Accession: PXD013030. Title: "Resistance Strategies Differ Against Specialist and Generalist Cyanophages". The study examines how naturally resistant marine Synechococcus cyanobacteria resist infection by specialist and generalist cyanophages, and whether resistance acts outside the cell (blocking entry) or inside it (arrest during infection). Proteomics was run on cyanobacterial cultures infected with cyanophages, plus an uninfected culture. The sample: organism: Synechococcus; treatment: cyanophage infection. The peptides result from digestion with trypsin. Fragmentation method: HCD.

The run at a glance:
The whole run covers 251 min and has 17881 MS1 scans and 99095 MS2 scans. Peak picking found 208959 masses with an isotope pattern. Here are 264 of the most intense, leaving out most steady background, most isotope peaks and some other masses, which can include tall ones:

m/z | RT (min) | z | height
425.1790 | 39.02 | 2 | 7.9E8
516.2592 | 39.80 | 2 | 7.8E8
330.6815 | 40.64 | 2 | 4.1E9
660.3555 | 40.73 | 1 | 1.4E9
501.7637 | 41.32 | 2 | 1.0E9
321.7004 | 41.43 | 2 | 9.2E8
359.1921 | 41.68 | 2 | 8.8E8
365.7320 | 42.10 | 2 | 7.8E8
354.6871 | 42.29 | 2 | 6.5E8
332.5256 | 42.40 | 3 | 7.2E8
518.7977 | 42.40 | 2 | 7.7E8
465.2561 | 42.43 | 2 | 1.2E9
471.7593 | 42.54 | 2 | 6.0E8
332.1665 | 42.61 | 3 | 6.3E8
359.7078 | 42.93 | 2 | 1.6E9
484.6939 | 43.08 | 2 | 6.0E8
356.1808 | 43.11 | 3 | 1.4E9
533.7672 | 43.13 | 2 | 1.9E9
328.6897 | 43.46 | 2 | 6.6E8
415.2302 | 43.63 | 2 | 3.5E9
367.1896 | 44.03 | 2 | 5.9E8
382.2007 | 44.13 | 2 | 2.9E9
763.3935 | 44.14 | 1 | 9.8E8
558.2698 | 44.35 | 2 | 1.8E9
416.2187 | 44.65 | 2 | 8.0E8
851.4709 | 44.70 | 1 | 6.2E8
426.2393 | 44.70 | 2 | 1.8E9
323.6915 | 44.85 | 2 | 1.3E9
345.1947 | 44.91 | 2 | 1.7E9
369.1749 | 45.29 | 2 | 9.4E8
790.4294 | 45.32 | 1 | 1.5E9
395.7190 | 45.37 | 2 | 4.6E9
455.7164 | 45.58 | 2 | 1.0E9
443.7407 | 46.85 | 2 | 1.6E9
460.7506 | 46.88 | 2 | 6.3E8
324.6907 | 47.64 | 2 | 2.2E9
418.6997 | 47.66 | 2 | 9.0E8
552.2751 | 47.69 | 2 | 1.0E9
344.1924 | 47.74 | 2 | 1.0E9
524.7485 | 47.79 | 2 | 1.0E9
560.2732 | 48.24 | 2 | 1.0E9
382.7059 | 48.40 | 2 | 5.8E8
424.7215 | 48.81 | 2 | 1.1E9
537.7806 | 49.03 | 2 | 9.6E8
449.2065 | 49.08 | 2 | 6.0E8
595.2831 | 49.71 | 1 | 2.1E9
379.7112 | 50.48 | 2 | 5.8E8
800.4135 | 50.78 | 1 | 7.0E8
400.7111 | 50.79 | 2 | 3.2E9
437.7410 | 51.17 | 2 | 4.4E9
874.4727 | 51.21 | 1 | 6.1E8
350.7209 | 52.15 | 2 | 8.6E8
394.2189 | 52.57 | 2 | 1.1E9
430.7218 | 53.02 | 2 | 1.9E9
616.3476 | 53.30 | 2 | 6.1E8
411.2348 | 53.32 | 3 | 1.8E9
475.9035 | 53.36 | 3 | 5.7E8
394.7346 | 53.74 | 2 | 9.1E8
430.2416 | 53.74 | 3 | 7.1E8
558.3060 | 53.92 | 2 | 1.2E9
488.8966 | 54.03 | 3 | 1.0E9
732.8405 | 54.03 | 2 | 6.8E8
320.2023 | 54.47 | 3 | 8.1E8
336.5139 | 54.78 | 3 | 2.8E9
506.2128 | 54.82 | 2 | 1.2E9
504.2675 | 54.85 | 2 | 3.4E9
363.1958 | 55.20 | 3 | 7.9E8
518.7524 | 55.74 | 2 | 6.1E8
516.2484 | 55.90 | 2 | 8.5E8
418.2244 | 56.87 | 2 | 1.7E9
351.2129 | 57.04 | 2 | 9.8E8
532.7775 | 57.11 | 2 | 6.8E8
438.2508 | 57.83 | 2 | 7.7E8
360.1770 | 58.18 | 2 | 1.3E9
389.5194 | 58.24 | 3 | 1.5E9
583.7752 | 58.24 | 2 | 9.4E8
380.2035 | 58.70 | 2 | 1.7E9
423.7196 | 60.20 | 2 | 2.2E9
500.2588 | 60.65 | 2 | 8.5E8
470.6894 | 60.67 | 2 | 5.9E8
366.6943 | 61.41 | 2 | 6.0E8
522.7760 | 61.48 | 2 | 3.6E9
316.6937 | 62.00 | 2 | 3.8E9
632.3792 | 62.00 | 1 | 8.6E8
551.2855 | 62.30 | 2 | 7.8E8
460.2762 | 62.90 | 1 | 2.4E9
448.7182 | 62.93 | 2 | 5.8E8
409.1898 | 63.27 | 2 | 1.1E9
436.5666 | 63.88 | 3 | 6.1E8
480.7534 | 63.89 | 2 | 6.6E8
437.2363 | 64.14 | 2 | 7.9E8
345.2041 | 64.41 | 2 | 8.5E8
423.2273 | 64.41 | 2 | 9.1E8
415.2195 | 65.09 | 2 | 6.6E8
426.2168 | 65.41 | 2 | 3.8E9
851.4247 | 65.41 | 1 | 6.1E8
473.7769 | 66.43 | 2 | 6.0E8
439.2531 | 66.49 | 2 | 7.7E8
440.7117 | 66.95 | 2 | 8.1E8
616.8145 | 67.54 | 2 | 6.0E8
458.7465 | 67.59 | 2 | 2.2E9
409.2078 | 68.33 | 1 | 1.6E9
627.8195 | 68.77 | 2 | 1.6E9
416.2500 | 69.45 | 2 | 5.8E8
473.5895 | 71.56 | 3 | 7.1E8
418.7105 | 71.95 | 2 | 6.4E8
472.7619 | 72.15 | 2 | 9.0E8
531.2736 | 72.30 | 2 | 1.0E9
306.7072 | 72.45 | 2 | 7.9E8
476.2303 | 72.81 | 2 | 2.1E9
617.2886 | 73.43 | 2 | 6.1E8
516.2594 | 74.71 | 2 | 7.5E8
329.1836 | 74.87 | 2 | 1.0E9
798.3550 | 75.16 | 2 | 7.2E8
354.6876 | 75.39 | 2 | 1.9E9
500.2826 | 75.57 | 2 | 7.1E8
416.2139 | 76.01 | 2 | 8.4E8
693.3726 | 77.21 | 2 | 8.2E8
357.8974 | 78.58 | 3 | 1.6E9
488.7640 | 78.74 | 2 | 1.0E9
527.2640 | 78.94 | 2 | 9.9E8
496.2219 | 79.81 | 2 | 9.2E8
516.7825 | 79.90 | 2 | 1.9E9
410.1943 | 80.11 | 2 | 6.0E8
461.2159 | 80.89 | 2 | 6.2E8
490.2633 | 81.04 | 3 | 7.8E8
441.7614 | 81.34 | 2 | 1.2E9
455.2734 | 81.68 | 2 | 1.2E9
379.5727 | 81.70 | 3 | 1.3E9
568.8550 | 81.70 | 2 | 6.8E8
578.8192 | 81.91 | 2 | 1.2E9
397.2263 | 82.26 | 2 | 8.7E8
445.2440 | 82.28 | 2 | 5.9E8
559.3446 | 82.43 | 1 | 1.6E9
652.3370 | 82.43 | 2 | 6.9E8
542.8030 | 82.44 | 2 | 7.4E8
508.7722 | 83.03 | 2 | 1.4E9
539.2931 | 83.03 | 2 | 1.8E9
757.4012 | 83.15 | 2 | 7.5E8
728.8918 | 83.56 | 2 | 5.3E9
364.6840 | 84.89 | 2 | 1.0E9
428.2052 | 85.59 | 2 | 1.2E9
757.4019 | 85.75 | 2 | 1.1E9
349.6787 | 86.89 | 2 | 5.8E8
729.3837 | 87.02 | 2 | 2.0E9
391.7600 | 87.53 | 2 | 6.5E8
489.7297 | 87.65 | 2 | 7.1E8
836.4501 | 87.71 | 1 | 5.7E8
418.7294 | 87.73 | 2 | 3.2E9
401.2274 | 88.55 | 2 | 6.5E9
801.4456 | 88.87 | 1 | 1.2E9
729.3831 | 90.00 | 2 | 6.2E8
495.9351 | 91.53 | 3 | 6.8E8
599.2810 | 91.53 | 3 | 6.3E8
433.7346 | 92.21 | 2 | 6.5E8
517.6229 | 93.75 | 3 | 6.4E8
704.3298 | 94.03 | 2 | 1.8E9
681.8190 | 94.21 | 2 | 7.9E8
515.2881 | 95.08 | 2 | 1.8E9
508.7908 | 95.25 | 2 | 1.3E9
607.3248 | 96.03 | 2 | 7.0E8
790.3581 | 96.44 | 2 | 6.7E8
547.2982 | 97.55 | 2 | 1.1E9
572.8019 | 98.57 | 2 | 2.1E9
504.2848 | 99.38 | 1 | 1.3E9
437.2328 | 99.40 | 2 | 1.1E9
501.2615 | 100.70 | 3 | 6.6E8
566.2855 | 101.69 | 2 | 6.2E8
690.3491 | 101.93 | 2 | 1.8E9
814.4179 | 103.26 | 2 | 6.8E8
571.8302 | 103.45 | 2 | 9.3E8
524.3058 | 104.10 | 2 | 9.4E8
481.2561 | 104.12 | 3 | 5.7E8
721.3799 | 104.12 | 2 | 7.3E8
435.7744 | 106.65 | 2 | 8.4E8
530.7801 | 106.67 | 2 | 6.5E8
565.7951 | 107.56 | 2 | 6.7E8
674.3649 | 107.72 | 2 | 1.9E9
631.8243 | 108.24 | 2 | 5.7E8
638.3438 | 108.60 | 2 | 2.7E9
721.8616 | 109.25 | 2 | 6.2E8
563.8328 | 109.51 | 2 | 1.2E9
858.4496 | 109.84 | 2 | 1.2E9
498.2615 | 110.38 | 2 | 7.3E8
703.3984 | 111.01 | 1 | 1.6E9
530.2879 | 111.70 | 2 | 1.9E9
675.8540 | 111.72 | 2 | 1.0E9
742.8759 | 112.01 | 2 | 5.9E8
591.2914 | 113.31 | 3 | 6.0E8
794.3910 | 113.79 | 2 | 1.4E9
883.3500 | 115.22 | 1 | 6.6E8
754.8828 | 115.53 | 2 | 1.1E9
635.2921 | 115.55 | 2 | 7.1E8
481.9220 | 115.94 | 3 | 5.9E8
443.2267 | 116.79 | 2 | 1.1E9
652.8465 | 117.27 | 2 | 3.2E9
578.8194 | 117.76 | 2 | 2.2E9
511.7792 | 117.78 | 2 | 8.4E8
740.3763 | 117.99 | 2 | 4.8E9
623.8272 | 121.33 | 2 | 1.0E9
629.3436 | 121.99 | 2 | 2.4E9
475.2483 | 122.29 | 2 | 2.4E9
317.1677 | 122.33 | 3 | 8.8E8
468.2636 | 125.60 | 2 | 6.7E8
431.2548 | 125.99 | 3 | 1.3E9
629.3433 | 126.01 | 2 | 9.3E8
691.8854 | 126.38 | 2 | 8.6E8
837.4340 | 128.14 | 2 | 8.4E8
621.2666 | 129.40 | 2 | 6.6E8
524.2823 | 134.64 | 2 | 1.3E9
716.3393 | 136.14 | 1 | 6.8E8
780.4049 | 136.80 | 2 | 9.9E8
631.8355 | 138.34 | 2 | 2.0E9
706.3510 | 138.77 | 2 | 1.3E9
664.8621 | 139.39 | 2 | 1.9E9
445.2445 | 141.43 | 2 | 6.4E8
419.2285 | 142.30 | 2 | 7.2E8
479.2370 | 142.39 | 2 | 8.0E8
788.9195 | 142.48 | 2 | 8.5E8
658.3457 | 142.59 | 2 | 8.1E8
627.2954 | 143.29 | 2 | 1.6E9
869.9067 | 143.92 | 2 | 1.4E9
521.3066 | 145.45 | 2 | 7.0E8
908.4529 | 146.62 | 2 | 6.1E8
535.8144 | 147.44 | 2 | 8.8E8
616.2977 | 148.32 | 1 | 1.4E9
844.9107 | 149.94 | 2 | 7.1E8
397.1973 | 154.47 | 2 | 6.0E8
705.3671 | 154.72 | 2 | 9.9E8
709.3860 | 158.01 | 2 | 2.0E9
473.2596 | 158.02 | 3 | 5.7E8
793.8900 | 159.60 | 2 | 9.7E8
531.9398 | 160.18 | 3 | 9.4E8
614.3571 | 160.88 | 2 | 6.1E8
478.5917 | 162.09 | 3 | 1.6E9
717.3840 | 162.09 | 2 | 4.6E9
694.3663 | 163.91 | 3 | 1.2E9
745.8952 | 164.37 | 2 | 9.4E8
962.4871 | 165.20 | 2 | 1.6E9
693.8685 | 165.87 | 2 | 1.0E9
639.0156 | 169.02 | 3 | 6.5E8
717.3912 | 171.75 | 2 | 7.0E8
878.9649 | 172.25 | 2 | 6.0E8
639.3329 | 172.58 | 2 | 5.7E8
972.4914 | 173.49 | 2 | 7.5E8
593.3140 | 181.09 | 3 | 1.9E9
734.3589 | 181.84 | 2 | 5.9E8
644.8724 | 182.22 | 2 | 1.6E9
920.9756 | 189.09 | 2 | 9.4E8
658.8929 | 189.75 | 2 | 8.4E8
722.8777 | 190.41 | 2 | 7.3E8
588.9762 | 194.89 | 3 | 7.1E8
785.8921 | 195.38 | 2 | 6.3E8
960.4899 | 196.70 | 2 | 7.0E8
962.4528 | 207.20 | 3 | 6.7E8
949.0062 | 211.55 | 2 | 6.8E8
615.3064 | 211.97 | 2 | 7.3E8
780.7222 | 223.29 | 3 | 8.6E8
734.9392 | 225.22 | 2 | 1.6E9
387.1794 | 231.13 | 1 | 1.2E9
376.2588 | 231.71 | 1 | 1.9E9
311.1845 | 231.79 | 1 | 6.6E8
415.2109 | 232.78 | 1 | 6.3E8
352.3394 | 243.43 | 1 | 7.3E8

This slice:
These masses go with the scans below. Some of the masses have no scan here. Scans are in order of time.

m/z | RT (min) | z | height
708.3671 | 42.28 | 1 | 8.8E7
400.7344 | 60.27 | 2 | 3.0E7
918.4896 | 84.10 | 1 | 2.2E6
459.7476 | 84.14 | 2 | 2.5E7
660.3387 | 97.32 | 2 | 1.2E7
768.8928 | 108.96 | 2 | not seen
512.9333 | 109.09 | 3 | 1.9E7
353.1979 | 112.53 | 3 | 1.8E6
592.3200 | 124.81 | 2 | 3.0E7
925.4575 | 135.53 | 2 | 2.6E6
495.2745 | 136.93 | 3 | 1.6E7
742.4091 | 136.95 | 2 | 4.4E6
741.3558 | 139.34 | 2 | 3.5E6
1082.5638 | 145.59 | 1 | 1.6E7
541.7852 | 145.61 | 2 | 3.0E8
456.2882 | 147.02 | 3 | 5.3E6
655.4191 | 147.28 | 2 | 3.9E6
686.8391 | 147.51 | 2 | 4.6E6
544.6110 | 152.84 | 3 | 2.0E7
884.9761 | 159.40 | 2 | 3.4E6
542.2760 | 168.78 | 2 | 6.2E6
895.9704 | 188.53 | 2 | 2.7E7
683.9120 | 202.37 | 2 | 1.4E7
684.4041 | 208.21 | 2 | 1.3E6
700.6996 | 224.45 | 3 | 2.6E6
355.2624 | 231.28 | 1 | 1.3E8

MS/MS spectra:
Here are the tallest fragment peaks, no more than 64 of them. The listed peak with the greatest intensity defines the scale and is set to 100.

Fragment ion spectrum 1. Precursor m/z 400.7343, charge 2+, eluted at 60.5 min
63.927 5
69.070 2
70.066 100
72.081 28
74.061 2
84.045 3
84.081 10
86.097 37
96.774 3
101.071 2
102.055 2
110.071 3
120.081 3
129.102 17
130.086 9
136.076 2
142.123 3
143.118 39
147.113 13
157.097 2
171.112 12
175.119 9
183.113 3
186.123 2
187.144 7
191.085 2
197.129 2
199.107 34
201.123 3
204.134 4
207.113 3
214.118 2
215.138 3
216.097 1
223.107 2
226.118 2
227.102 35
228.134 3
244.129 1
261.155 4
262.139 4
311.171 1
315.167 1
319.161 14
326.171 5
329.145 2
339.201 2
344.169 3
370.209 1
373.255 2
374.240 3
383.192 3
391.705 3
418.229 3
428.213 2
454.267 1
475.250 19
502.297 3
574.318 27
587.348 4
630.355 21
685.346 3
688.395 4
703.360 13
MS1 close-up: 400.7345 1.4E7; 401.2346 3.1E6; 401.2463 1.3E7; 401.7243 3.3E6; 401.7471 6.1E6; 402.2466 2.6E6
Assignments: y1 at 175.119, y3 at 373.255, y4 at 502.297, y6 at 630.355, b2 at 171.112, b3 at 228.134, b5 at 428.213, a2 at 143.118, imm. V at 72.081, imm. E-H2O at 84.045, imm. E at 102.055
First choice: AVGAEVVR
Reliability: 0.95
Probable second peptide in the scan: IPDGVDGK/2 at m/z 400.71, with y1 at 147.113, y2 at 204.134, y3 at 319.161, b3 at 326.171, b4 at 383.192, y4 at 418.229, y5 at 475.250

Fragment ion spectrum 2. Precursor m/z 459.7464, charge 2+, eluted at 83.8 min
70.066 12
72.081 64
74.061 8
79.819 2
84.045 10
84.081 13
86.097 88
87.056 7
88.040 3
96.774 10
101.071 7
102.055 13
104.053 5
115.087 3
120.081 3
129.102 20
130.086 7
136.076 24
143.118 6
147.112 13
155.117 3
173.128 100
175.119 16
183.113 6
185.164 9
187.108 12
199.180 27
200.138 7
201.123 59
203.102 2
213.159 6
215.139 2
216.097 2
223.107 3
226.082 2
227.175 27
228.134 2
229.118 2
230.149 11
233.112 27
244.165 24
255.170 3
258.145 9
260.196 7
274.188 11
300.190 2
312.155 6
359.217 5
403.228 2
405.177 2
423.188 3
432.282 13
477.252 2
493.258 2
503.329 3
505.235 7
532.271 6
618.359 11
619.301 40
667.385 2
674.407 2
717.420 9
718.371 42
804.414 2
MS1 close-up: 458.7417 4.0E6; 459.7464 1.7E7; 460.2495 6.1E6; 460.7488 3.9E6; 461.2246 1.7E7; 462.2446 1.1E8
Assignments: y1 at 175.119, y2 at 274.188, y3 at 403.228, y4 at 532.271, y5 at 619.301, y6 at 718.371, b2 at 201.123, b3 at 300.190, b2-H2O at 183.113, a2 at 173.128, internal-LV-CO at 185.164, internal-VS at 187.108, internal-LV at 213.159, internal-EV at 229.118, imm. V at 72.081, imm. E-H2O at 84.045, imm. L/I at 86.097, imm. E at 102.055
First choice: SLVSEEVR
Reliability: 0.99

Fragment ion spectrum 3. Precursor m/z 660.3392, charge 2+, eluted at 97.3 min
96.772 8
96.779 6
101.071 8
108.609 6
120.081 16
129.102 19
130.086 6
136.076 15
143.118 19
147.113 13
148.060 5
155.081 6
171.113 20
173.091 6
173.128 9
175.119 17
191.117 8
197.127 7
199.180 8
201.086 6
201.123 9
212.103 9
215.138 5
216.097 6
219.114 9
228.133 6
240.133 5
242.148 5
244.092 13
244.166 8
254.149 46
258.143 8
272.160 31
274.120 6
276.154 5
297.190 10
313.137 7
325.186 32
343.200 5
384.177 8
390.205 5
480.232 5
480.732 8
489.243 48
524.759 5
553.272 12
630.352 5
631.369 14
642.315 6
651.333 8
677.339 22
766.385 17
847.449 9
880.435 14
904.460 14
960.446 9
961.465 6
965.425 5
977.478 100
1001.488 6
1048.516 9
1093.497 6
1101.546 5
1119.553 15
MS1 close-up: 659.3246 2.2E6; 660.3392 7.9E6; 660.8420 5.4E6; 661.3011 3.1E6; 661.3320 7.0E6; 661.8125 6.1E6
Assignments: y1 at 175.119, y3 at 390.205, y4 at 553.272, y7 at 766.385, y9 at 977.478, y9^2+ at 489.243, y10 at 1048.516, y10^2+ at 524.759, b2 at 171.113, b3 at 272.160, b4 at 343.200, y9-NH3 at 960.446, y9-NH3^2+ at 480.732, b3-H2O at 254.149, b4-H2O at 325.186, a2 at 143.118, a3 at 244.166, parent-H2O^2+ at 651.333, internal-TA-H2O at 155.081, internal-TA at 173.091, internal-LT-H2O at 197.127, internal-PN at 212.103, internal-LT at 215.138, internal-TN at 216.097, imm. Y at 136.076
First choice: GLTAPNGGVYTNR
Reliability: 0.99

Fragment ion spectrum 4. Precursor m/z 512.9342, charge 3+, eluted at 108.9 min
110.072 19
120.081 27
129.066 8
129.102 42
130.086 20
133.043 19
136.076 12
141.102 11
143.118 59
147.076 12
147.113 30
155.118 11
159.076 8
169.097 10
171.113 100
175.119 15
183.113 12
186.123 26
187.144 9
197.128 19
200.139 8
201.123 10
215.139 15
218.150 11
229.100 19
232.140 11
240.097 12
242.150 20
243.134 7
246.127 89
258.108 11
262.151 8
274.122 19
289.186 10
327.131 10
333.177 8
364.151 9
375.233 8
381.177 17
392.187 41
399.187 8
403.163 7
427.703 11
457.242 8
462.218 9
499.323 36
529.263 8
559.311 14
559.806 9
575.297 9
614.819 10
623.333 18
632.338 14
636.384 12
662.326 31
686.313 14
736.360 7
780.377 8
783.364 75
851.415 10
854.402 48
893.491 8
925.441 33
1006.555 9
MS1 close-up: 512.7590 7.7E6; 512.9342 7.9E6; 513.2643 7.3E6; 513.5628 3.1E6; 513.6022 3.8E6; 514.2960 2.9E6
Assignments: y1 at 147.113, y2 at 218.150, y3 at 289.186, y5 at 499.323, y6 at 636.384, y8 at 893.491, y9 at 1006.555, y11^2+ at 632.338, b2 at 274.122, b3 at 403.163, y1-H2O at 129.102, y1-NH3 at 130.086, y2-H2O at 200.139, y2-NH3 at 201.123, y11-H2O^2+ at 623.333, a1 at 133.043, a2 at 246.127, imm. H at 110.072
First choice: C[Carbamidomethyl]LEQLEQHPLAAK
Reliability: 0.99

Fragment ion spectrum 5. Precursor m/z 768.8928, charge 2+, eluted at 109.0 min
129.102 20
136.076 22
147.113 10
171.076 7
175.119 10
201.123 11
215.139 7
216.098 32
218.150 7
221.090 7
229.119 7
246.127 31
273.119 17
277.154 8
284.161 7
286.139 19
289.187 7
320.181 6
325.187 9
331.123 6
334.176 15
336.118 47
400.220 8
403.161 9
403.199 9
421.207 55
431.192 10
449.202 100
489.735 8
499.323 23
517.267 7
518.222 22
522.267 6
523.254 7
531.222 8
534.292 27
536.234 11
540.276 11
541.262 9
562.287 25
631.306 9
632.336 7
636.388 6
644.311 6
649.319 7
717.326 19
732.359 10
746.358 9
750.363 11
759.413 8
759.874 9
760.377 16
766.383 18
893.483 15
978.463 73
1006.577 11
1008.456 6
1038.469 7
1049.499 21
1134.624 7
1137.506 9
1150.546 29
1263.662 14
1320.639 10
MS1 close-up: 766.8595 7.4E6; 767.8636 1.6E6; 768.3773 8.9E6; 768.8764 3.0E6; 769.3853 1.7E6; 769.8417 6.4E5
The same neutral mass as scan 4, at another charge and at about the same time. Shared peaks include that scan's y1, y2, y3, y5, y6, y8, y9 and y11^2+.
Assignments: y1 at 147.113, y2 at 218.150, y3 at 289.187, y5 at 499.323, y6 at 636.388, y8 at 893.483, y9 at 1006.577, y10 at 1134.624, y11 at 1263.662, y11^2+ at 632.336, b3 at 403.161, b4 at 531.222, b5 at 644.311, b8 at 1038.469, y1-H2O at 129.102, y2-NH3 at 201.123, a2 at 246.127, parent-NH3^2+ at 760.377
First choice: C[Carbamidomethyl]LEQLEQHPLAAK
Reliability: 0.99

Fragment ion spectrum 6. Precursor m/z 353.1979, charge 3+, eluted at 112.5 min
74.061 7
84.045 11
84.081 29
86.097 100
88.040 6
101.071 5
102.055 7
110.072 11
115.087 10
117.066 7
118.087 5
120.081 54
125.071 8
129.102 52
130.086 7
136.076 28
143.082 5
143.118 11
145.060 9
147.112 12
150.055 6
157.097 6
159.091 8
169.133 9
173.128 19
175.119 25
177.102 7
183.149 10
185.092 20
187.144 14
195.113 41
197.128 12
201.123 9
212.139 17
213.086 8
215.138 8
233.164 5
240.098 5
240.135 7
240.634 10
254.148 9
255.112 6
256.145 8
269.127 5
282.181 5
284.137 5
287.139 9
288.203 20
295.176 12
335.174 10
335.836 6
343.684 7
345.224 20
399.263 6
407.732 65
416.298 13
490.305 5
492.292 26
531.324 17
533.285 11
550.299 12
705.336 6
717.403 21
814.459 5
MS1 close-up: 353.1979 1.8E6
Assignments: y1 at 147.112, y1^2+ at 74.061, y3 at 416.298, y4 at 531.324, y5 at 717.403, y6 at 814.459, y6^2+ at 407.732, b2 at 145.060, y1-H2O at 129.102, y1-NH3 at 130.086, a2 at 117.066, internal-GVP at 254.148, imm. K-NH3 at 84.081, imm. L/I at 86.097, imm. D at 88.040, imm. W at 159.091
First choice: SGVPWDLRK
Reliability: 0.99

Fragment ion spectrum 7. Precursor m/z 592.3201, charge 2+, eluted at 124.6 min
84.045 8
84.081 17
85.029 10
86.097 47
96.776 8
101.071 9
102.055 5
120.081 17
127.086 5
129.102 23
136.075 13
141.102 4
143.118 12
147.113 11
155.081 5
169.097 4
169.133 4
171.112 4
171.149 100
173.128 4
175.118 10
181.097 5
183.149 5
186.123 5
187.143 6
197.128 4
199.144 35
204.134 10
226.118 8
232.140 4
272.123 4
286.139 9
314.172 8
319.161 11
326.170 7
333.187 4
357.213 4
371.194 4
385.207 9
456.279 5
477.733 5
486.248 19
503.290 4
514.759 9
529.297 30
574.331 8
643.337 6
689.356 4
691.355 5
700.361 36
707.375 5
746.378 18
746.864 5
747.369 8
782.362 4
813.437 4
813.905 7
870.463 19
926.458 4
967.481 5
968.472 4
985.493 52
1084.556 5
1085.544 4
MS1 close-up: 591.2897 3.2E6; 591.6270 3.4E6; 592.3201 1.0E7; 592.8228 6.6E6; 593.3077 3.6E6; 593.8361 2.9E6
Assignments: -
First choice: not identified

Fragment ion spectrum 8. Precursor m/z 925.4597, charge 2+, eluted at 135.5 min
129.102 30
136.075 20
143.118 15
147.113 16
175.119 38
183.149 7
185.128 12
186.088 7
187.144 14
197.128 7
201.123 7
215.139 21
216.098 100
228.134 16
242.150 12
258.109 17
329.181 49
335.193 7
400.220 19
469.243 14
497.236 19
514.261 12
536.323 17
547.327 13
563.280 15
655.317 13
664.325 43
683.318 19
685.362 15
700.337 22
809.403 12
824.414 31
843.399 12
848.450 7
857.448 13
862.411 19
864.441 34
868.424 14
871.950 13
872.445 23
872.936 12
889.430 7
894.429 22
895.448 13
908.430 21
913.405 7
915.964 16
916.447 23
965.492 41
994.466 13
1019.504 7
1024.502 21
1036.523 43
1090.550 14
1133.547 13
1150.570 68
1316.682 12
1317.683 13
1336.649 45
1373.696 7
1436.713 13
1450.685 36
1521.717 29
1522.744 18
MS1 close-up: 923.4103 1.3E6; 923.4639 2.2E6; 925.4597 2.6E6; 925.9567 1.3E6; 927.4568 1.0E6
Assignments: y1 at 147.113, y3 at 335.193, y5 at 563.280, y6 at 664.325, y8 at 864.441, y9 at 965.492, y10 at 1036.523, y11 at 1150.570, y12 at 1336.649, y13 at 1450.685, y14 at 1521.717, b2 at 216.098, b3 at 329.181, b4 at 400.220, b5 at 514.261, b6 at 700.337, y1-H2O at 129.102, y10-NH3 at 1019.504, y11-NH3 at 1133.547, y15-NH3^2+ at 809.403, b5-NH3 at 497.236, b6-NH3 at 683.318, parent-H2O^2+ at 916.447, internal-IA at 185.128, internal-AN at 186.088, internal-IT-CO at 187.144, internal-IT-H2O at 197.128, internal-SI at 201.123, internal-IT at 215.139, internal-NI at 228.134
First choice: TNIANWNATSITNNSTK
Reliability: 0.99

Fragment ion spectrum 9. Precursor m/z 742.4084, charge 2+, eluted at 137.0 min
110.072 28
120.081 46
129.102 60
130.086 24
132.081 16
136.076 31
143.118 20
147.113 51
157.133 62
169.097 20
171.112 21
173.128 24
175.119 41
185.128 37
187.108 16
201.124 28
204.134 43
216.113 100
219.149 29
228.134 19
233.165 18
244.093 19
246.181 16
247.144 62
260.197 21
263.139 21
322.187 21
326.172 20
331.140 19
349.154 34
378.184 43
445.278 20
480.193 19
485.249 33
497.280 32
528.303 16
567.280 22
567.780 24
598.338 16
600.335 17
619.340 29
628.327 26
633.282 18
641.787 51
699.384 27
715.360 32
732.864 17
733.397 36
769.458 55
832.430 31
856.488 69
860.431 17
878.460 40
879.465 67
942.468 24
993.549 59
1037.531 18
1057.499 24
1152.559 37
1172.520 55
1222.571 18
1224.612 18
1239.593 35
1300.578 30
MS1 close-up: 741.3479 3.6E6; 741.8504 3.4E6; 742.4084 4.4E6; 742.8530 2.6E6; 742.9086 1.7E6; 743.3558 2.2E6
Assignments: y1 at 147.113, y2 at 260.197, y4 at 445.278, y7 at 769.458, y8 at 856.488, y9 at 993.549, y9^2+ at 497.280, y11^2+ at 619.340, b2 at 247.144, b3 at 378.184, b5 at 628.327, b6 at 715.360, b11 at 1224.612, y1-H2O at 129.102, y1-NH3 at 130.086, a2 at 219.149, a5 at 600.335, parent-H2O^2+ at 733.397, imm. H at 110.072, imm. F at 120.081
First choice: VFMLHSPQVANIK
Reliability: 0.99

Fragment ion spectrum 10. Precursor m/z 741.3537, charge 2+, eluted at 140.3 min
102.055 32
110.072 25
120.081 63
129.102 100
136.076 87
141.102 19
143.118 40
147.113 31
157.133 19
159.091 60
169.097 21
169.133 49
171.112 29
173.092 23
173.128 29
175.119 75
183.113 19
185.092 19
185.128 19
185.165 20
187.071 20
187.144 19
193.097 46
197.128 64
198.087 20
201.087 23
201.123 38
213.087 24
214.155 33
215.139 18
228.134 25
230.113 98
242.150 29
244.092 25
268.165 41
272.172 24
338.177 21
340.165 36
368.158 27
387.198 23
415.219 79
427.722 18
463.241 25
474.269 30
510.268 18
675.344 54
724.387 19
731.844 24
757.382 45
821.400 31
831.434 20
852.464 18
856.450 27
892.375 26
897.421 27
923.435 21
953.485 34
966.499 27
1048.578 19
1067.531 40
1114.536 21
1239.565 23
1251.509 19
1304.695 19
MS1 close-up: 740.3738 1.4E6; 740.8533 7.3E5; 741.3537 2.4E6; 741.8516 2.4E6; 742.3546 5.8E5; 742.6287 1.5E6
Assignments: y1 at 175.119, y4 at 510.268, y7 at 852.464, y8 at 966.499, b2 at 201.087, a1 at 102.055, a2 at 173.092, imm. Y at 136.076, imm. W at 159.091
First choice: EAEWNQTLATYR
Reliability: 0.90

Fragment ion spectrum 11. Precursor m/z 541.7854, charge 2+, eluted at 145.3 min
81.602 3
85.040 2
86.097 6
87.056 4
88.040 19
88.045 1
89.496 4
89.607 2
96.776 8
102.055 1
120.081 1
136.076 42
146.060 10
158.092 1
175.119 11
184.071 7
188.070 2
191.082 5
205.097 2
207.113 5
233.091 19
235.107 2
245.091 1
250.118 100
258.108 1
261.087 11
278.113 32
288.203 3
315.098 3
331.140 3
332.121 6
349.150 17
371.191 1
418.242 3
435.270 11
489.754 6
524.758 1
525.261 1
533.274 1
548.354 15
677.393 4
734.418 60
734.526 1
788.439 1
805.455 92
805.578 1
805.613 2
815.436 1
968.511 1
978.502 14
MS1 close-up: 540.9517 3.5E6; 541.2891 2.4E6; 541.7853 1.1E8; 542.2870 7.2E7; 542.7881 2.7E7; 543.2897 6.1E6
Assignments: y1 at 175.119, y2 at 288.203, y3 at 435.270, y4 at 548.354, y5 at 677.393, y6 at 734.418, y7 at 805.455, y8 at 968.511, b2 at 278.113, b3 at 349.150, y1-NH3 at 158.092, y3-NH3 at 418.242, b2-NH3 at 261.087, b3-H2O at 331.140, b3-NH3 at 332.121, a1 at 87.056, a2 at 250.118, parent-NH3^2+ at 533.274, internal-YA-CO at 207.113, internal-YA at 235.107, internal-AGE at 258.108, internal-AGEI at 371.191, imm. L/I at 86.097, imm. E at 102.055, imm. F at 120.081, imm. Y at 136.076
First choice: NYAGEIFLR
Reliability: 0.99

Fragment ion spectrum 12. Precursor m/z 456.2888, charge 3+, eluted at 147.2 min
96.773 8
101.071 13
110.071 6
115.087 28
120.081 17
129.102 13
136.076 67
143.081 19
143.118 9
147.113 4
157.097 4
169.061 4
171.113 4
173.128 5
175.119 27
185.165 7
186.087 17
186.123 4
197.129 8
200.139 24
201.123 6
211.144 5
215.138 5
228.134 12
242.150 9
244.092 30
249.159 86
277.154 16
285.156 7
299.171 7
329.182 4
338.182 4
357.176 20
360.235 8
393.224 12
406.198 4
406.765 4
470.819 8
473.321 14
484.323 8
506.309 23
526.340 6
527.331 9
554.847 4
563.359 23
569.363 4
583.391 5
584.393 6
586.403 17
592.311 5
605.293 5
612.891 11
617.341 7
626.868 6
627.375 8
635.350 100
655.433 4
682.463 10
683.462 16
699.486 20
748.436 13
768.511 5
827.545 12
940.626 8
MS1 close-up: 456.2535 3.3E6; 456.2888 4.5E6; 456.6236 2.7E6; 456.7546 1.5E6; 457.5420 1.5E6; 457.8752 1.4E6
Assignments: y1 at 175.119, y2 at 360.235, y3 at 473.321, y4 at 586.403, y5 at 699.486, y6 at 827.545, y7 at 940.626, y7^2+ at 470.819, y9^2+ at 563.359, y10^2+ at 612.891, b2 at 143.081, b3 at 242.150, b4 at 299.171, y5-NH3 at 682.463, y9-NH3^2+ at 554.847, a2 at 115.087, internal-AVG at 228.134, internal-VGQ at 285.156, imm. Q at 101.071
First choice: AAVGQLQLLIK[Carbamidomethyl]R
Reliability: 0.90

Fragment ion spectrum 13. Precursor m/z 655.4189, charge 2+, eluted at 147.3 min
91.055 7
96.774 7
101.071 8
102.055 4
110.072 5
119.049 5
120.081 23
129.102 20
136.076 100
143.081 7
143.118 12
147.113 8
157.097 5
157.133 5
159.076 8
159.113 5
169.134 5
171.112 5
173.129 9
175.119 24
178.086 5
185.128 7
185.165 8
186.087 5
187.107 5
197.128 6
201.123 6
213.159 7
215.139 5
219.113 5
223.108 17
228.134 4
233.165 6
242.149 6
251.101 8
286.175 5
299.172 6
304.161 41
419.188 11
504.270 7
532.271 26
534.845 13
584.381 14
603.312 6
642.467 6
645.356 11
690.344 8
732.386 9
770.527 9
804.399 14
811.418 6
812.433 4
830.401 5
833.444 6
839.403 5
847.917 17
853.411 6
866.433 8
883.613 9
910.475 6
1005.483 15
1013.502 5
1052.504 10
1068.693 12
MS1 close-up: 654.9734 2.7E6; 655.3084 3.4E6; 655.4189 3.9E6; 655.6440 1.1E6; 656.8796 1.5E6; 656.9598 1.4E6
Against scan 12, this peptide measures about 57.02 Da lighter. Shared peaks include scan 12's b2, b3, b4 and y1. Moved by the same mass, divided by the ion's charge: scan 12's y5 to 642.467, y6 to 770.527, y7 to 883.613, y9^2+ to 534.845, y10^2+ to 584.381.
Assignments: y1 at 175.119, y5 at 642.467, y6 at 770.527, y7 at 883.613, y9 at 1068.693, y9^2+ at 534.845, y10^2+ at 584.381, b2 at 143.081, b3 at 242.149, b4 at 299.172, imm. Q at 101.071
First choice: AAVGQLQLLIKR
Reliability: 0.99

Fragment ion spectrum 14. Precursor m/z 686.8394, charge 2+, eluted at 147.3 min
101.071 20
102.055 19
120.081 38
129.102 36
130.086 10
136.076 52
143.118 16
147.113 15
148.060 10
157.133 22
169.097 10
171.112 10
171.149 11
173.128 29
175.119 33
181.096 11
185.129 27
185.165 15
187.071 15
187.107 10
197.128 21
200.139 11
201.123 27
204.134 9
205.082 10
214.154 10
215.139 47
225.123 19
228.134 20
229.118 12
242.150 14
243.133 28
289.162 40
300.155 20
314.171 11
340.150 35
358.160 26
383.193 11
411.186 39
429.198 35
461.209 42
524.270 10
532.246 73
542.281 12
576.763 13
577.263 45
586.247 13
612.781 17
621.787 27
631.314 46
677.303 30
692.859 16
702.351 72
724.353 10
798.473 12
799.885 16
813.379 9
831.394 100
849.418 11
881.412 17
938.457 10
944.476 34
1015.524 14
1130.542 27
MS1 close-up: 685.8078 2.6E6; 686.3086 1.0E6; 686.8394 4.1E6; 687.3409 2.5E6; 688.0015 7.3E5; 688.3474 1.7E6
Assignments: y1 at 175.119, y3 at 289.162, y5 at 461.209, y6 at 532.246, y7 at 631.314, y8 at 702.351, y9 at 831.394, y10 at 944.476, y11 at 1015.524, y12 at 1130.542, b2 at 243.133, b3 at 358.160, b4 at 429.198, b5 at 542.281, y9-H2O at 813.379, b2-H2O at 225.123, b3-H2O at 340.150, b4-H2O at 411.186, b5-H2O at 524.270, b7-H2O at 724.353, a1 at 102.055, a2 at 215.139, internal-AV-CO at 143.118, internal-AL-CO at 157.133, internal-AV at 171.112, internal-AL at 185.129, internal-DA at 187.071, internal-LD-CO at 201.123, internal-VAG at 228.134, internal-LD at 229.118, internal-AVA at 242.150, internal-LDA at 300.155, internal-ALE at 314.171
First choice: ELDALEAVAGDGGR
Reliability: 0.99

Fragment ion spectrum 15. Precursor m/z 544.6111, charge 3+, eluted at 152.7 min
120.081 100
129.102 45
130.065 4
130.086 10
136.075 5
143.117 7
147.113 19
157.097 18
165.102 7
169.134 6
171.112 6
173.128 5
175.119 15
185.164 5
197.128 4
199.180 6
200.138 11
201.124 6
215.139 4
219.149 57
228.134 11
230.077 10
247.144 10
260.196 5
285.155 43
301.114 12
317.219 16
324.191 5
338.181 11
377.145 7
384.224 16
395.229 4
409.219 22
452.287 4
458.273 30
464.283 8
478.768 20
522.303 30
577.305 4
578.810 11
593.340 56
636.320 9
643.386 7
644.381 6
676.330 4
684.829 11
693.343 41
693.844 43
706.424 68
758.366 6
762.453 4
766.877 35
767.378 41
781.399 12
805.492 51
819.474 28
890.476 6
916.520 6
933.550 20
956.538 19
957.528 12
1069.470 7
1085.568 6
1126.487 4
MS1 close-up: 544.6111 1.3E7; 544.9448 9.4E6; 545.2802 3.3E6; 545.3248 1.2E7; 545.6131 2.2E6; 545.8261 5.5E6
Assignments: y1 at 147.113, y2 at 260.196, y3 at 317.219, y4 at 464.283, y7 at 762.453, y8 at 819.474, y9 at 956.538, y9^2+ at 478.768, y10 at 1085.568, y11^2+ at 578.810, y12^2+ at 636.320, y13^2+ at 693.343, y14^2+ at 766.877, b2 at 247.144, y1-H2O at 129.102, y1-NH3 at 130.086, y13-NH3^2+ at 684.829, y14-NH3^2+ at 758.366, a2 at 219.149, internal-NDA at 301.114, internal-FND at 377.145, imm. F at 120.081, y13^2+ iso1 at 693.844, y14^2+ iso1 at 767.378
First choice: VFNDAEHGANLFGLK
Reliability: 0.99

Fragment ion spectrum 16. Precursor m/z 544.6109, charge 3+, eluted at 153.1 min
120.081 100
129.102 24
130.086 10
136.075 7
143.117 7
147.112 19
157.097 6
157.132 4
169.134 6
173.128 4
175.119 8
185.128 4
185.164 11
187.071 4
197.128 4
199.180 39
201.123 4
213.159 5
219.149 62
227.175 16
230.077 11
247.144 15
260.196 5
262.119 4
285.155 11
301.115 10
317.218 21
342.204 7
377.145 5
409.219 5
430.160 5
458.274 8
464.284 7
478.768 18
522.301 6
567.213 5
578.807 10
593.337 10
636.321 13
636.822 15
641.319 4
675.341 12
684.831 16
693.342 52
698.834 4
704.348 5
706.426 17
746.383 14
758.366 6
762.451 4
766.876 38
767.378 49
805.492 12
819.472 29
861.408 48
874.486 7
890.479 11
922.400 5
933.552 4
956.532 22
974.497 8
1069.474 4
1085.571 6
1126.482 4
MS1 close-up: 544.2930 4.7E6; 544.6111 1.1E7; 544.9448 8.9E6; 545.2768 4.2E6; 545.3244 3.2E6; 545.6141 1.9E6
Same precursor as scan 15 and at about the same time. The peaks in common include scan 15's y8, y9, y9^2+, y10, y11^2+, y12^2+, y13^2+ and y14^2+.
Assignments: y1 at 147.112, y2 at 260.196, y3 at 317.218, y4 at 464.284, y7 at 762.451, y8 at 819.472, y9 at 956.532, y9^2+ at 478.768, y10 at 1085.571, y11^2+ at 578.807, y12^2+ at 636.321, y13^2+ at 693.342, y14^2+ at 766.876, b2 at 247.144, y1-H2O at 129.102, y1-NH3 at 130.086, y13-NH3^2+ at 684.831, y14-NH3^2+ at 758.366, a2 at 219.149, internal-DA at 187.071, internal-ND at 230.077, internal-FN at 262.119, internal-NDA at 301.115, internal-FND at 377.145, imm. F at 120.081, y12^2+ iso1 at 636.822, y14^2+ iso1 at 767.378
First choice: VFNDAEHGANLFGLK
Reliability: 0.99

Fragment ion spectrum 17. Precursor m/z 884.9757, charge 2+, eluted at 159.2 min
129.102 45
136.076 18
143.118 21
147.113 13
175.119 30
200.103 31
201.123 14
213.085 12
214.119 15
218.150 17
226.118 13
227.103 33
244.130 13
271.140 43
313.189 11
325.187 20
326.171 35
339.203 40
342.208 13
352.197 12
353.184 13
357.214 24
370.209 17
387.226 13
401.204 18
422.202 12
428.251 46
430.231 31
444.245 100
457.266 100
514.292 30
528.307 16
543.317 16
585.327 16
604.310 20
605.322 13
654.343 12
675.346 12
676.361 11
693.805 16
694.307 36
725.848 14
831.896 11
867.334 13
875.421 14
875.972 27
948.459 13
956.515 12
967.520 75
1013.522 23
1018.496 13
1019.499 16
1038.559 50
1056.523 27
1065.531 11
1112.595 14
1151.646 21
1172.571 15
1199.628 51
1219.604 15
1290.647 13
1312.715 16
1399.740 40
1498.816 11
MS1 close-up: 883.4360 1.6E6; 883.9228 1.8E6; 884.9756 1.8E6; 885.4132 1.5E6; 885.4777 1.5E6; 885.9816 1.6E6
Assignments: y1 at 147.113, y2 at 218.150, y4 at 444.245, y5 at 543.317, y9 at 1013.522, y10 at 1112.595, y11 at 1199.628, y12 at 1312.715, y13 at 1399.740, y14 at 1498.816, b2 at 200.103, b3 at 271.140, b4 at 370.209, y1-H2O at 129.102, y2-NH3 at 201.123, y6-NH3 at 654.343, b4-H2O at 352.197, b4-NH3 at 353.184, parent-H2O^2+ at 875.972, internal-QVP at 325.187, internal-VPE at 326.171, internal-VSIS at 387.226
First choice: QAAVSISVNDLQVPEAK
Reliability: 0.99

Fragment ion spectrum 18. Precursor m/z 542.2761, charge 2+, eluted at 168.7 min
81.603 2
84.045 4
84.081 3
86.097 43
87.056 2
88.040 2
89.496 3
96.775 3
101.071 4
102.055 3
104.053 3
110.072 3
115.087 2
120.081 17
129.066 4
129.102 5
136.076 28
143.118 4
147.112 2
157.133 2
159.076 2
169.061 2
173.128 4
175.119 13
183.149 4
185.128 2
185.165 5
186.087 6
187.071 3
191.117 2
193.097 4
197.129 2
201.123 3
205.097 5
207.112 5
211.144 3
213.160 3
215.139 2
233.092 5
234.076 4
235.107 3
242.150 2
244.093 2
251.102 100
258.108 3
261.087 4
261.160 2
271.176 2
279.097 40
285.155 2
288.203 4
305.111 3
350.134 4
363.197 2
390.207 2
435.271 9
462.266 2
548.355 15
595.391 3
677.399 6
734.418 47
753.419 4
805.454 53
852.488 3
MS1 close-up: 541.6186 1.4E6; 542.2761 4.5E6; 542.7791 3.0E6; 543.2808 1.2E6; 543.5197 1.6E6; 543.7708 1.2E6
Relative to scan 11, the neutral mass is about 0.98 Da heavier. Recurring here: that scan's y1, y2, y3, y4, y5, y6 and y7. Shifted by that mass: that scan's b2 to 279.097, b3 to 350.134.
Assignments: y1 at 175.119, y2 at 288.203, y3 at 435.271, y4 at 548.355, y5 at 677.399, y6 at 734.418, y7 at 805.454, b2 at 279.097, b3 at 350.134, y2-NH3 at 271.176, b2-H2O at 261.087, a1 at 88.040, a2 at 251.102, internal-AG-CO at 101.071, internal-AG at 129.066, internal-GE-CO at 159.076, internal-GE-H2O at 169.061, internal-GE at 187.071, internal-YA-CO at 207.112, internal-YA at 235.107, internal-AGE at 258.108, internal-IF at 261.160, imm. E-H2O at 84.045, imm. L/I at 86.097, imm. E at 102.055, imm. F at 120.081, imm. Y at 136.076
First choice: N[Deamidated]YAGEIFLR
Reliability: 0.98

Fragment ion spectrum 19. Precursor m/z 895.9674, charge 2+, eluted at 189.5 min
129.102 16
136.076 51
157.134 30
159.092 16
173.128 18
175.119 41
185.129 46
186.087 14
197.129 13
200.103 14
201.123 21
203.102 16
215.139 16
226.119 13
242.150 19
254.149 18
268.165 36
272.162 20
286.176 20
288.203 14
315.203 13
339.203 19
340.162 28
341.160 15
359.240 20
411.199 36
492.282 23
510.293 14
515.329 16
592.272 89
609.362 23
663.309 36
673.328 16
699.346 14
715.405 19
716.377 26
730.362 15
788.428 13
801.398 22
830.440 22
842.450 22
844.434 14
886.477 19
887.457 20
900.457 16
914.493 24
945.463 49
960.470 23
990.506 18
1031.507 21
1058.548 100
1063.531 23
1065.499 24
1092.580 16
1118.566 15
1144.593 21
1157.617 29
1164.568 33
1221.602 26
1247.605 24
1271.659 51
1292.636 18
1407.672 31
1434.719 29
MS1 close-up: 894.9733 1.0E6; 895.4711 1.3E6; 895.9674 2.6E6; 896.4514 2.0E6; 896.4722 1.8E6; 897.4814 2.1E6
Assignments: y1 at 175.119, y2 at 288.203, y3 at 359.240, y5 at 515.329, y7 at 715.405, y8 at 830.440, y9 at 945.463, y10 at 1058.548, y11 at 1157.617, y12 at 1271.659, y13 at 1434.719, b2 at 185.129, b3 at 286.176, b3-H2O at 268.165, b4-H2O at 339.203, a2 at 157.134, parent-NH3^2+ at 887.457, imm. Y at 136.076
First choice: IATAYNVLDDAEGVALR
Reliability: 0.99

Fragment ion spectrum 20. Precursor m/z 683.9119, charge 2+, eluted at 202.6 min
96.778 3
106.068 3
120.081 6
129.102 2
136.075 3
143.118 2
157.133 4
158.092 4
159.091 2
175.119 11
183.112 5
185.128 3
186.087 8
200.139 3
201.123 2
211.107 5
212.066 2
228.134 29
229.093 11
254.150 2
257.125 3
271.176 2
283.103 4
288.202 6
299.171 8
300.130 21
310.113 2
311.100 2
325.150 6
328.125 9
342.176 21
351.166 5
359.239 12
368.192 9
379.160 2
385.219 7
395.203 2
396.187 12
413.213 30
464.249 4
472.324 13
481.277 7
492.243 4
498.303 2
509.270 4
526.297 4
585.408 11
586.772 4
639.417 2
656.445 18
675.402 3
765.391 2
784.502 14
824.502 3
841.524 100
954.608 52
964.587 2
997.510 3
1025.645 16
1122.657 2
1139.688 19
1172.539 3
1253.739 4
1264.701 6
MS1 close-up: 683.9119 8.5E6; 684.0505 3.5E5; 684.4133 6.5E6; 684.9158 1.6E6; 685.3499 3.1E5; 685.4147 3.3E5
Assignments: y1 at 175.119, y2 at 288.202, y3 at 359.239, y4 at 472.324, y5 at 585.408, y6 at 656.445, y7 at 784.502, y8 at 841.524, y9 at 954.608, y10 at 1025.645, y11 at 1139.688, y12 at 1253.739, b2 at 228.134, b3 at 342.176, b4 at 413.213, b5 at 526.297, y1-NH3 at 158.092, y2-NH3 at 271.176, y6-NH3 at 639.417, y8-NH3 at 824.502, y11-NH3 at 1122.657, b2-NH3 at 211.107, b3-NH3 at 325.150, b4-H2O at 395.203, b4-NH3 at 396.187, b5-NH3 at 509.270, b8-NH3 at 765.391, a2 at 200.139, a4 at 385.219, a5 at 498.303, parent-NH3^2+ at 675.402, internal-AL-CO at 157.133, internal-AL at 185.128, internal-NA at 186.087, internal-NN at 229.093, internal-GQA at 257.125, internal-NAL at 299.171, internal-NNA at 300.130
First choice: INNALGQALLALR
Reliability: 0.99

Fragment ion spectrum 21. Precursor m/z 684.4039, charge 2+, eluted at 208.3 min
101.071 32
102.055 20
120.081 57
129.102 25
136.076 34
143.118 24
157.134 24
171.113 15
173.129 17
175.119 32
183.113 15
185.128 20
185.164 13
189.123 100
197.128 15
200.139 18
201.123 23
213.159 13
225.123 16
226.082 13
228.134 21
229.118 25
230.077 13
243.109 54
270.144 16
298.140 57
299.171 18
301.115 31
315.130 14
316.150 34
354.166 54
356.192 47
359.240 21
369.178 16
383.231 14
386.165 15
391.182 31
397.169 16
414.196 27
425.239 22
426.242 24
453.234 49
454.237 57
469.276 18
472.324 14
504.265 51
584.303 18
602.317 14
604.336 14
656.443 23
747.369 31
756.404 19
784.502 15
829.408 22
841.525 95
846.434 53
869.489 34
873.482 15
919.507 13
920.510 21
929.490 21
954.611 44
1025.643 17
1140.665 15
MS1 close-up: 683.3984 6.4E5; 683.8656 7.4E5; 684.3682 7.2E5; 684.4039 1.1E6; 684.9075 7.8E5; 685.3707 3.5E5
Relative to scan 20, this peptide measures about 0.98 Da heavier. Shared peaks include that scan's y1, y3, y4, y6, y7, y8, y9 and y10. Shifted by that mass: that scan's b4 to 414.196, y11 to 1140.665.
Assignments: y1 at 175.119, y3 at 359.240, y4 at 472.324, y6 at 656.443, y7 at 784.502, y8 at 841.525, y9 at 954.611, y10 at 1025.643, y11 at 1140.665, b2 at 228.134, b4 at 414.196, b6 at 584.303, b4-NH3 at 397.169, a2 at 200.139, internal-LGQ at 299.171, internal-NN[Deamidated]A at 301.115, imm. Q at 101.071
First choice: INN[Deamidated]ALGQALLALR
Reliability: 0.55
Also possible: IN[Deamidated]NALGQALLALR - 0.45

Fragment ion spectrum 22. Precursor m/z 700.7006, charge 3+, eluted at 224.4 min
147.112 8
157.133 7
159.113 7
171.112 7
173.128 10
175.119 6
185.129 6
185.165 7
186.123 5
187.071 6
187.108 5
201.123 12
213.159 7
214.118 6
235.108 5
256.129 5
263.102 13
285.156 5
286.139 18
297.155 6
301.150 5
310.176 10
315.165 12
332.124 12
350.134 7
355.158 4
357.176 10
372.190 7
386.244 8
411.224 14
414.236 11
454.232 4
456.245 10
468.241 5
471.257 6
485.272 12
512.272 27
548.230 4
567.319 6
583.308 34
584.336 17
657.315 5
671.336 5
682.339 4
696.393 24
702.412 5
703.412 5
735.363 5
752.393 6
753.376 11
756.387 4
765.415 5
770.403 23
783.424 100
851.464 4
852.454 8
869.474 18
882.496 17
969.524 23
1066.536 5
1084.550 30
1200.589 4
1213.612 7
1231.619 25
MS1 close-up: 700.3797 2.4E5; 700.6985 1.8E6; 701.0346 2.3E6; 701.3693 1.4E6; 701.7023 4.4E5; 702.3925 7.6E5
Assignments: y1 at 147.112, y2 at 310.176, y3 at 411.224, y4 at 512.272, y5 at 583.308, y6 at 696.393, y7 at 783.424, y8 at 882.496, y9 at 969.524, y10 at 1084.550, y11 at 1231.619, b2 at 201.123, b3 at 315.165, b4 at 414.236, b5 at 485.272, b6 at 584.336, b8 at 770.403, b9 at 869.474, y7-H2O at 765.415, y10-H2O at 1066.536, y11-H2O at 1213.612, b3-H2O at 297.155, b5-NH3 at 468.241, b7-NH3 at 682.339, b8-H2O at 752.393, b8-NH3 at 753.376, b9-H2O at 851.464, b12-H2O at 1200.589, a2 at 173.128, internal-IA-CO at 157.133, internal-SV-CO at 159.113, internal-VA at 171.112, internal-IA at 185.129, internal-NV-CO at 186.123, internal-DA at 187.071, internal-SV at 187.108, internal-NV at 214.118, internal-FD-CO at 235.108, internal-FD at 263.102, internal-NVA at 285.156, internal-AVD at 286.139, internal-SNV at 301.150, internal-FDS-H2O at 332.124, internal-FDS at 350.134, internal-AVDA at 357.176, internal-SNVA at 372.190
First choice: LSNVAVDAVFDSVSIATTYK
Reliability: 0.99

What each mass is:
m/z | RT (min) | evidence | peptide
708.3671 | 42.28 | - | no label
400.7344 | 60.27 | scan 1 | AVGAEVVR
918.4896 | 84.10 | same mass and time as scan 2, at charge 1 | SLVSEEVR
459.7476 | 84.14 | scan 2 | SLVSEEVR
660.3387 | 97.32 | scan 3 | GLTAPNGGVYTNR
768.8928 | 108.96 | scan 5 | C[Carbamidomethyl]LEQLEQHPLAAK
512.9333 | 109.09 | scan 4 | C[Carbamidomethyl]LEQLEQHPLAAK
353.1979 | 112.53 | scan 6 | SGVPWDLRK
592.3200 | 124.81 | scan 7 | no label
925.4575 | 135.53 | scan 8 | TNIANWNATSITNNSTK
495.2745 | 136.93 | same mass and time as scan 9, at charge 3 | VFMLHSPQVANIK
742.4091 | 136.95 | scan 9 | VFMLHSPQVANIK
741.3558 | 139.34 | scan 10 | EAEWNQTLATYR
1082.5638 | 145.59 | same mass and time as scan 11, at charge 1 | NYAGEIFLR
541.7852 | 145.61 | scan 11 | NYAGEIFLR
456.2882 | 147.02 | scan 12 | AAVGQLQLLIK[Carbamidomethyl]R
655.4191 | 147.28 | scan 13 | AAVGQLQLLIKR
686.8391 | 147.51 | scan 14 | ELDALEAVAGDGGR
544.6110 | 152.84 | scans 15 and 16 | VFNDAEHGANLFGLK
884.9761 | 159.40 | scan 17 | QAAVSISVNDLQVPEAK
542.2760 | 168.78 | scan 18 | N[Deamidated]YAGEIFLR
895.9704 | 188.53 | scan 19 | IATAYNVLDDAEGVALR
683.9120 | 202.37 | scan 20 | INNALGQALLALR
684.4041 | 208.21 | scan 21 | INN[Deamidated]ALGQALLALR (site uncertain)
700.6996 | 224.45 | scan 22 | LSNVAVDAVFDSVSIATTYK
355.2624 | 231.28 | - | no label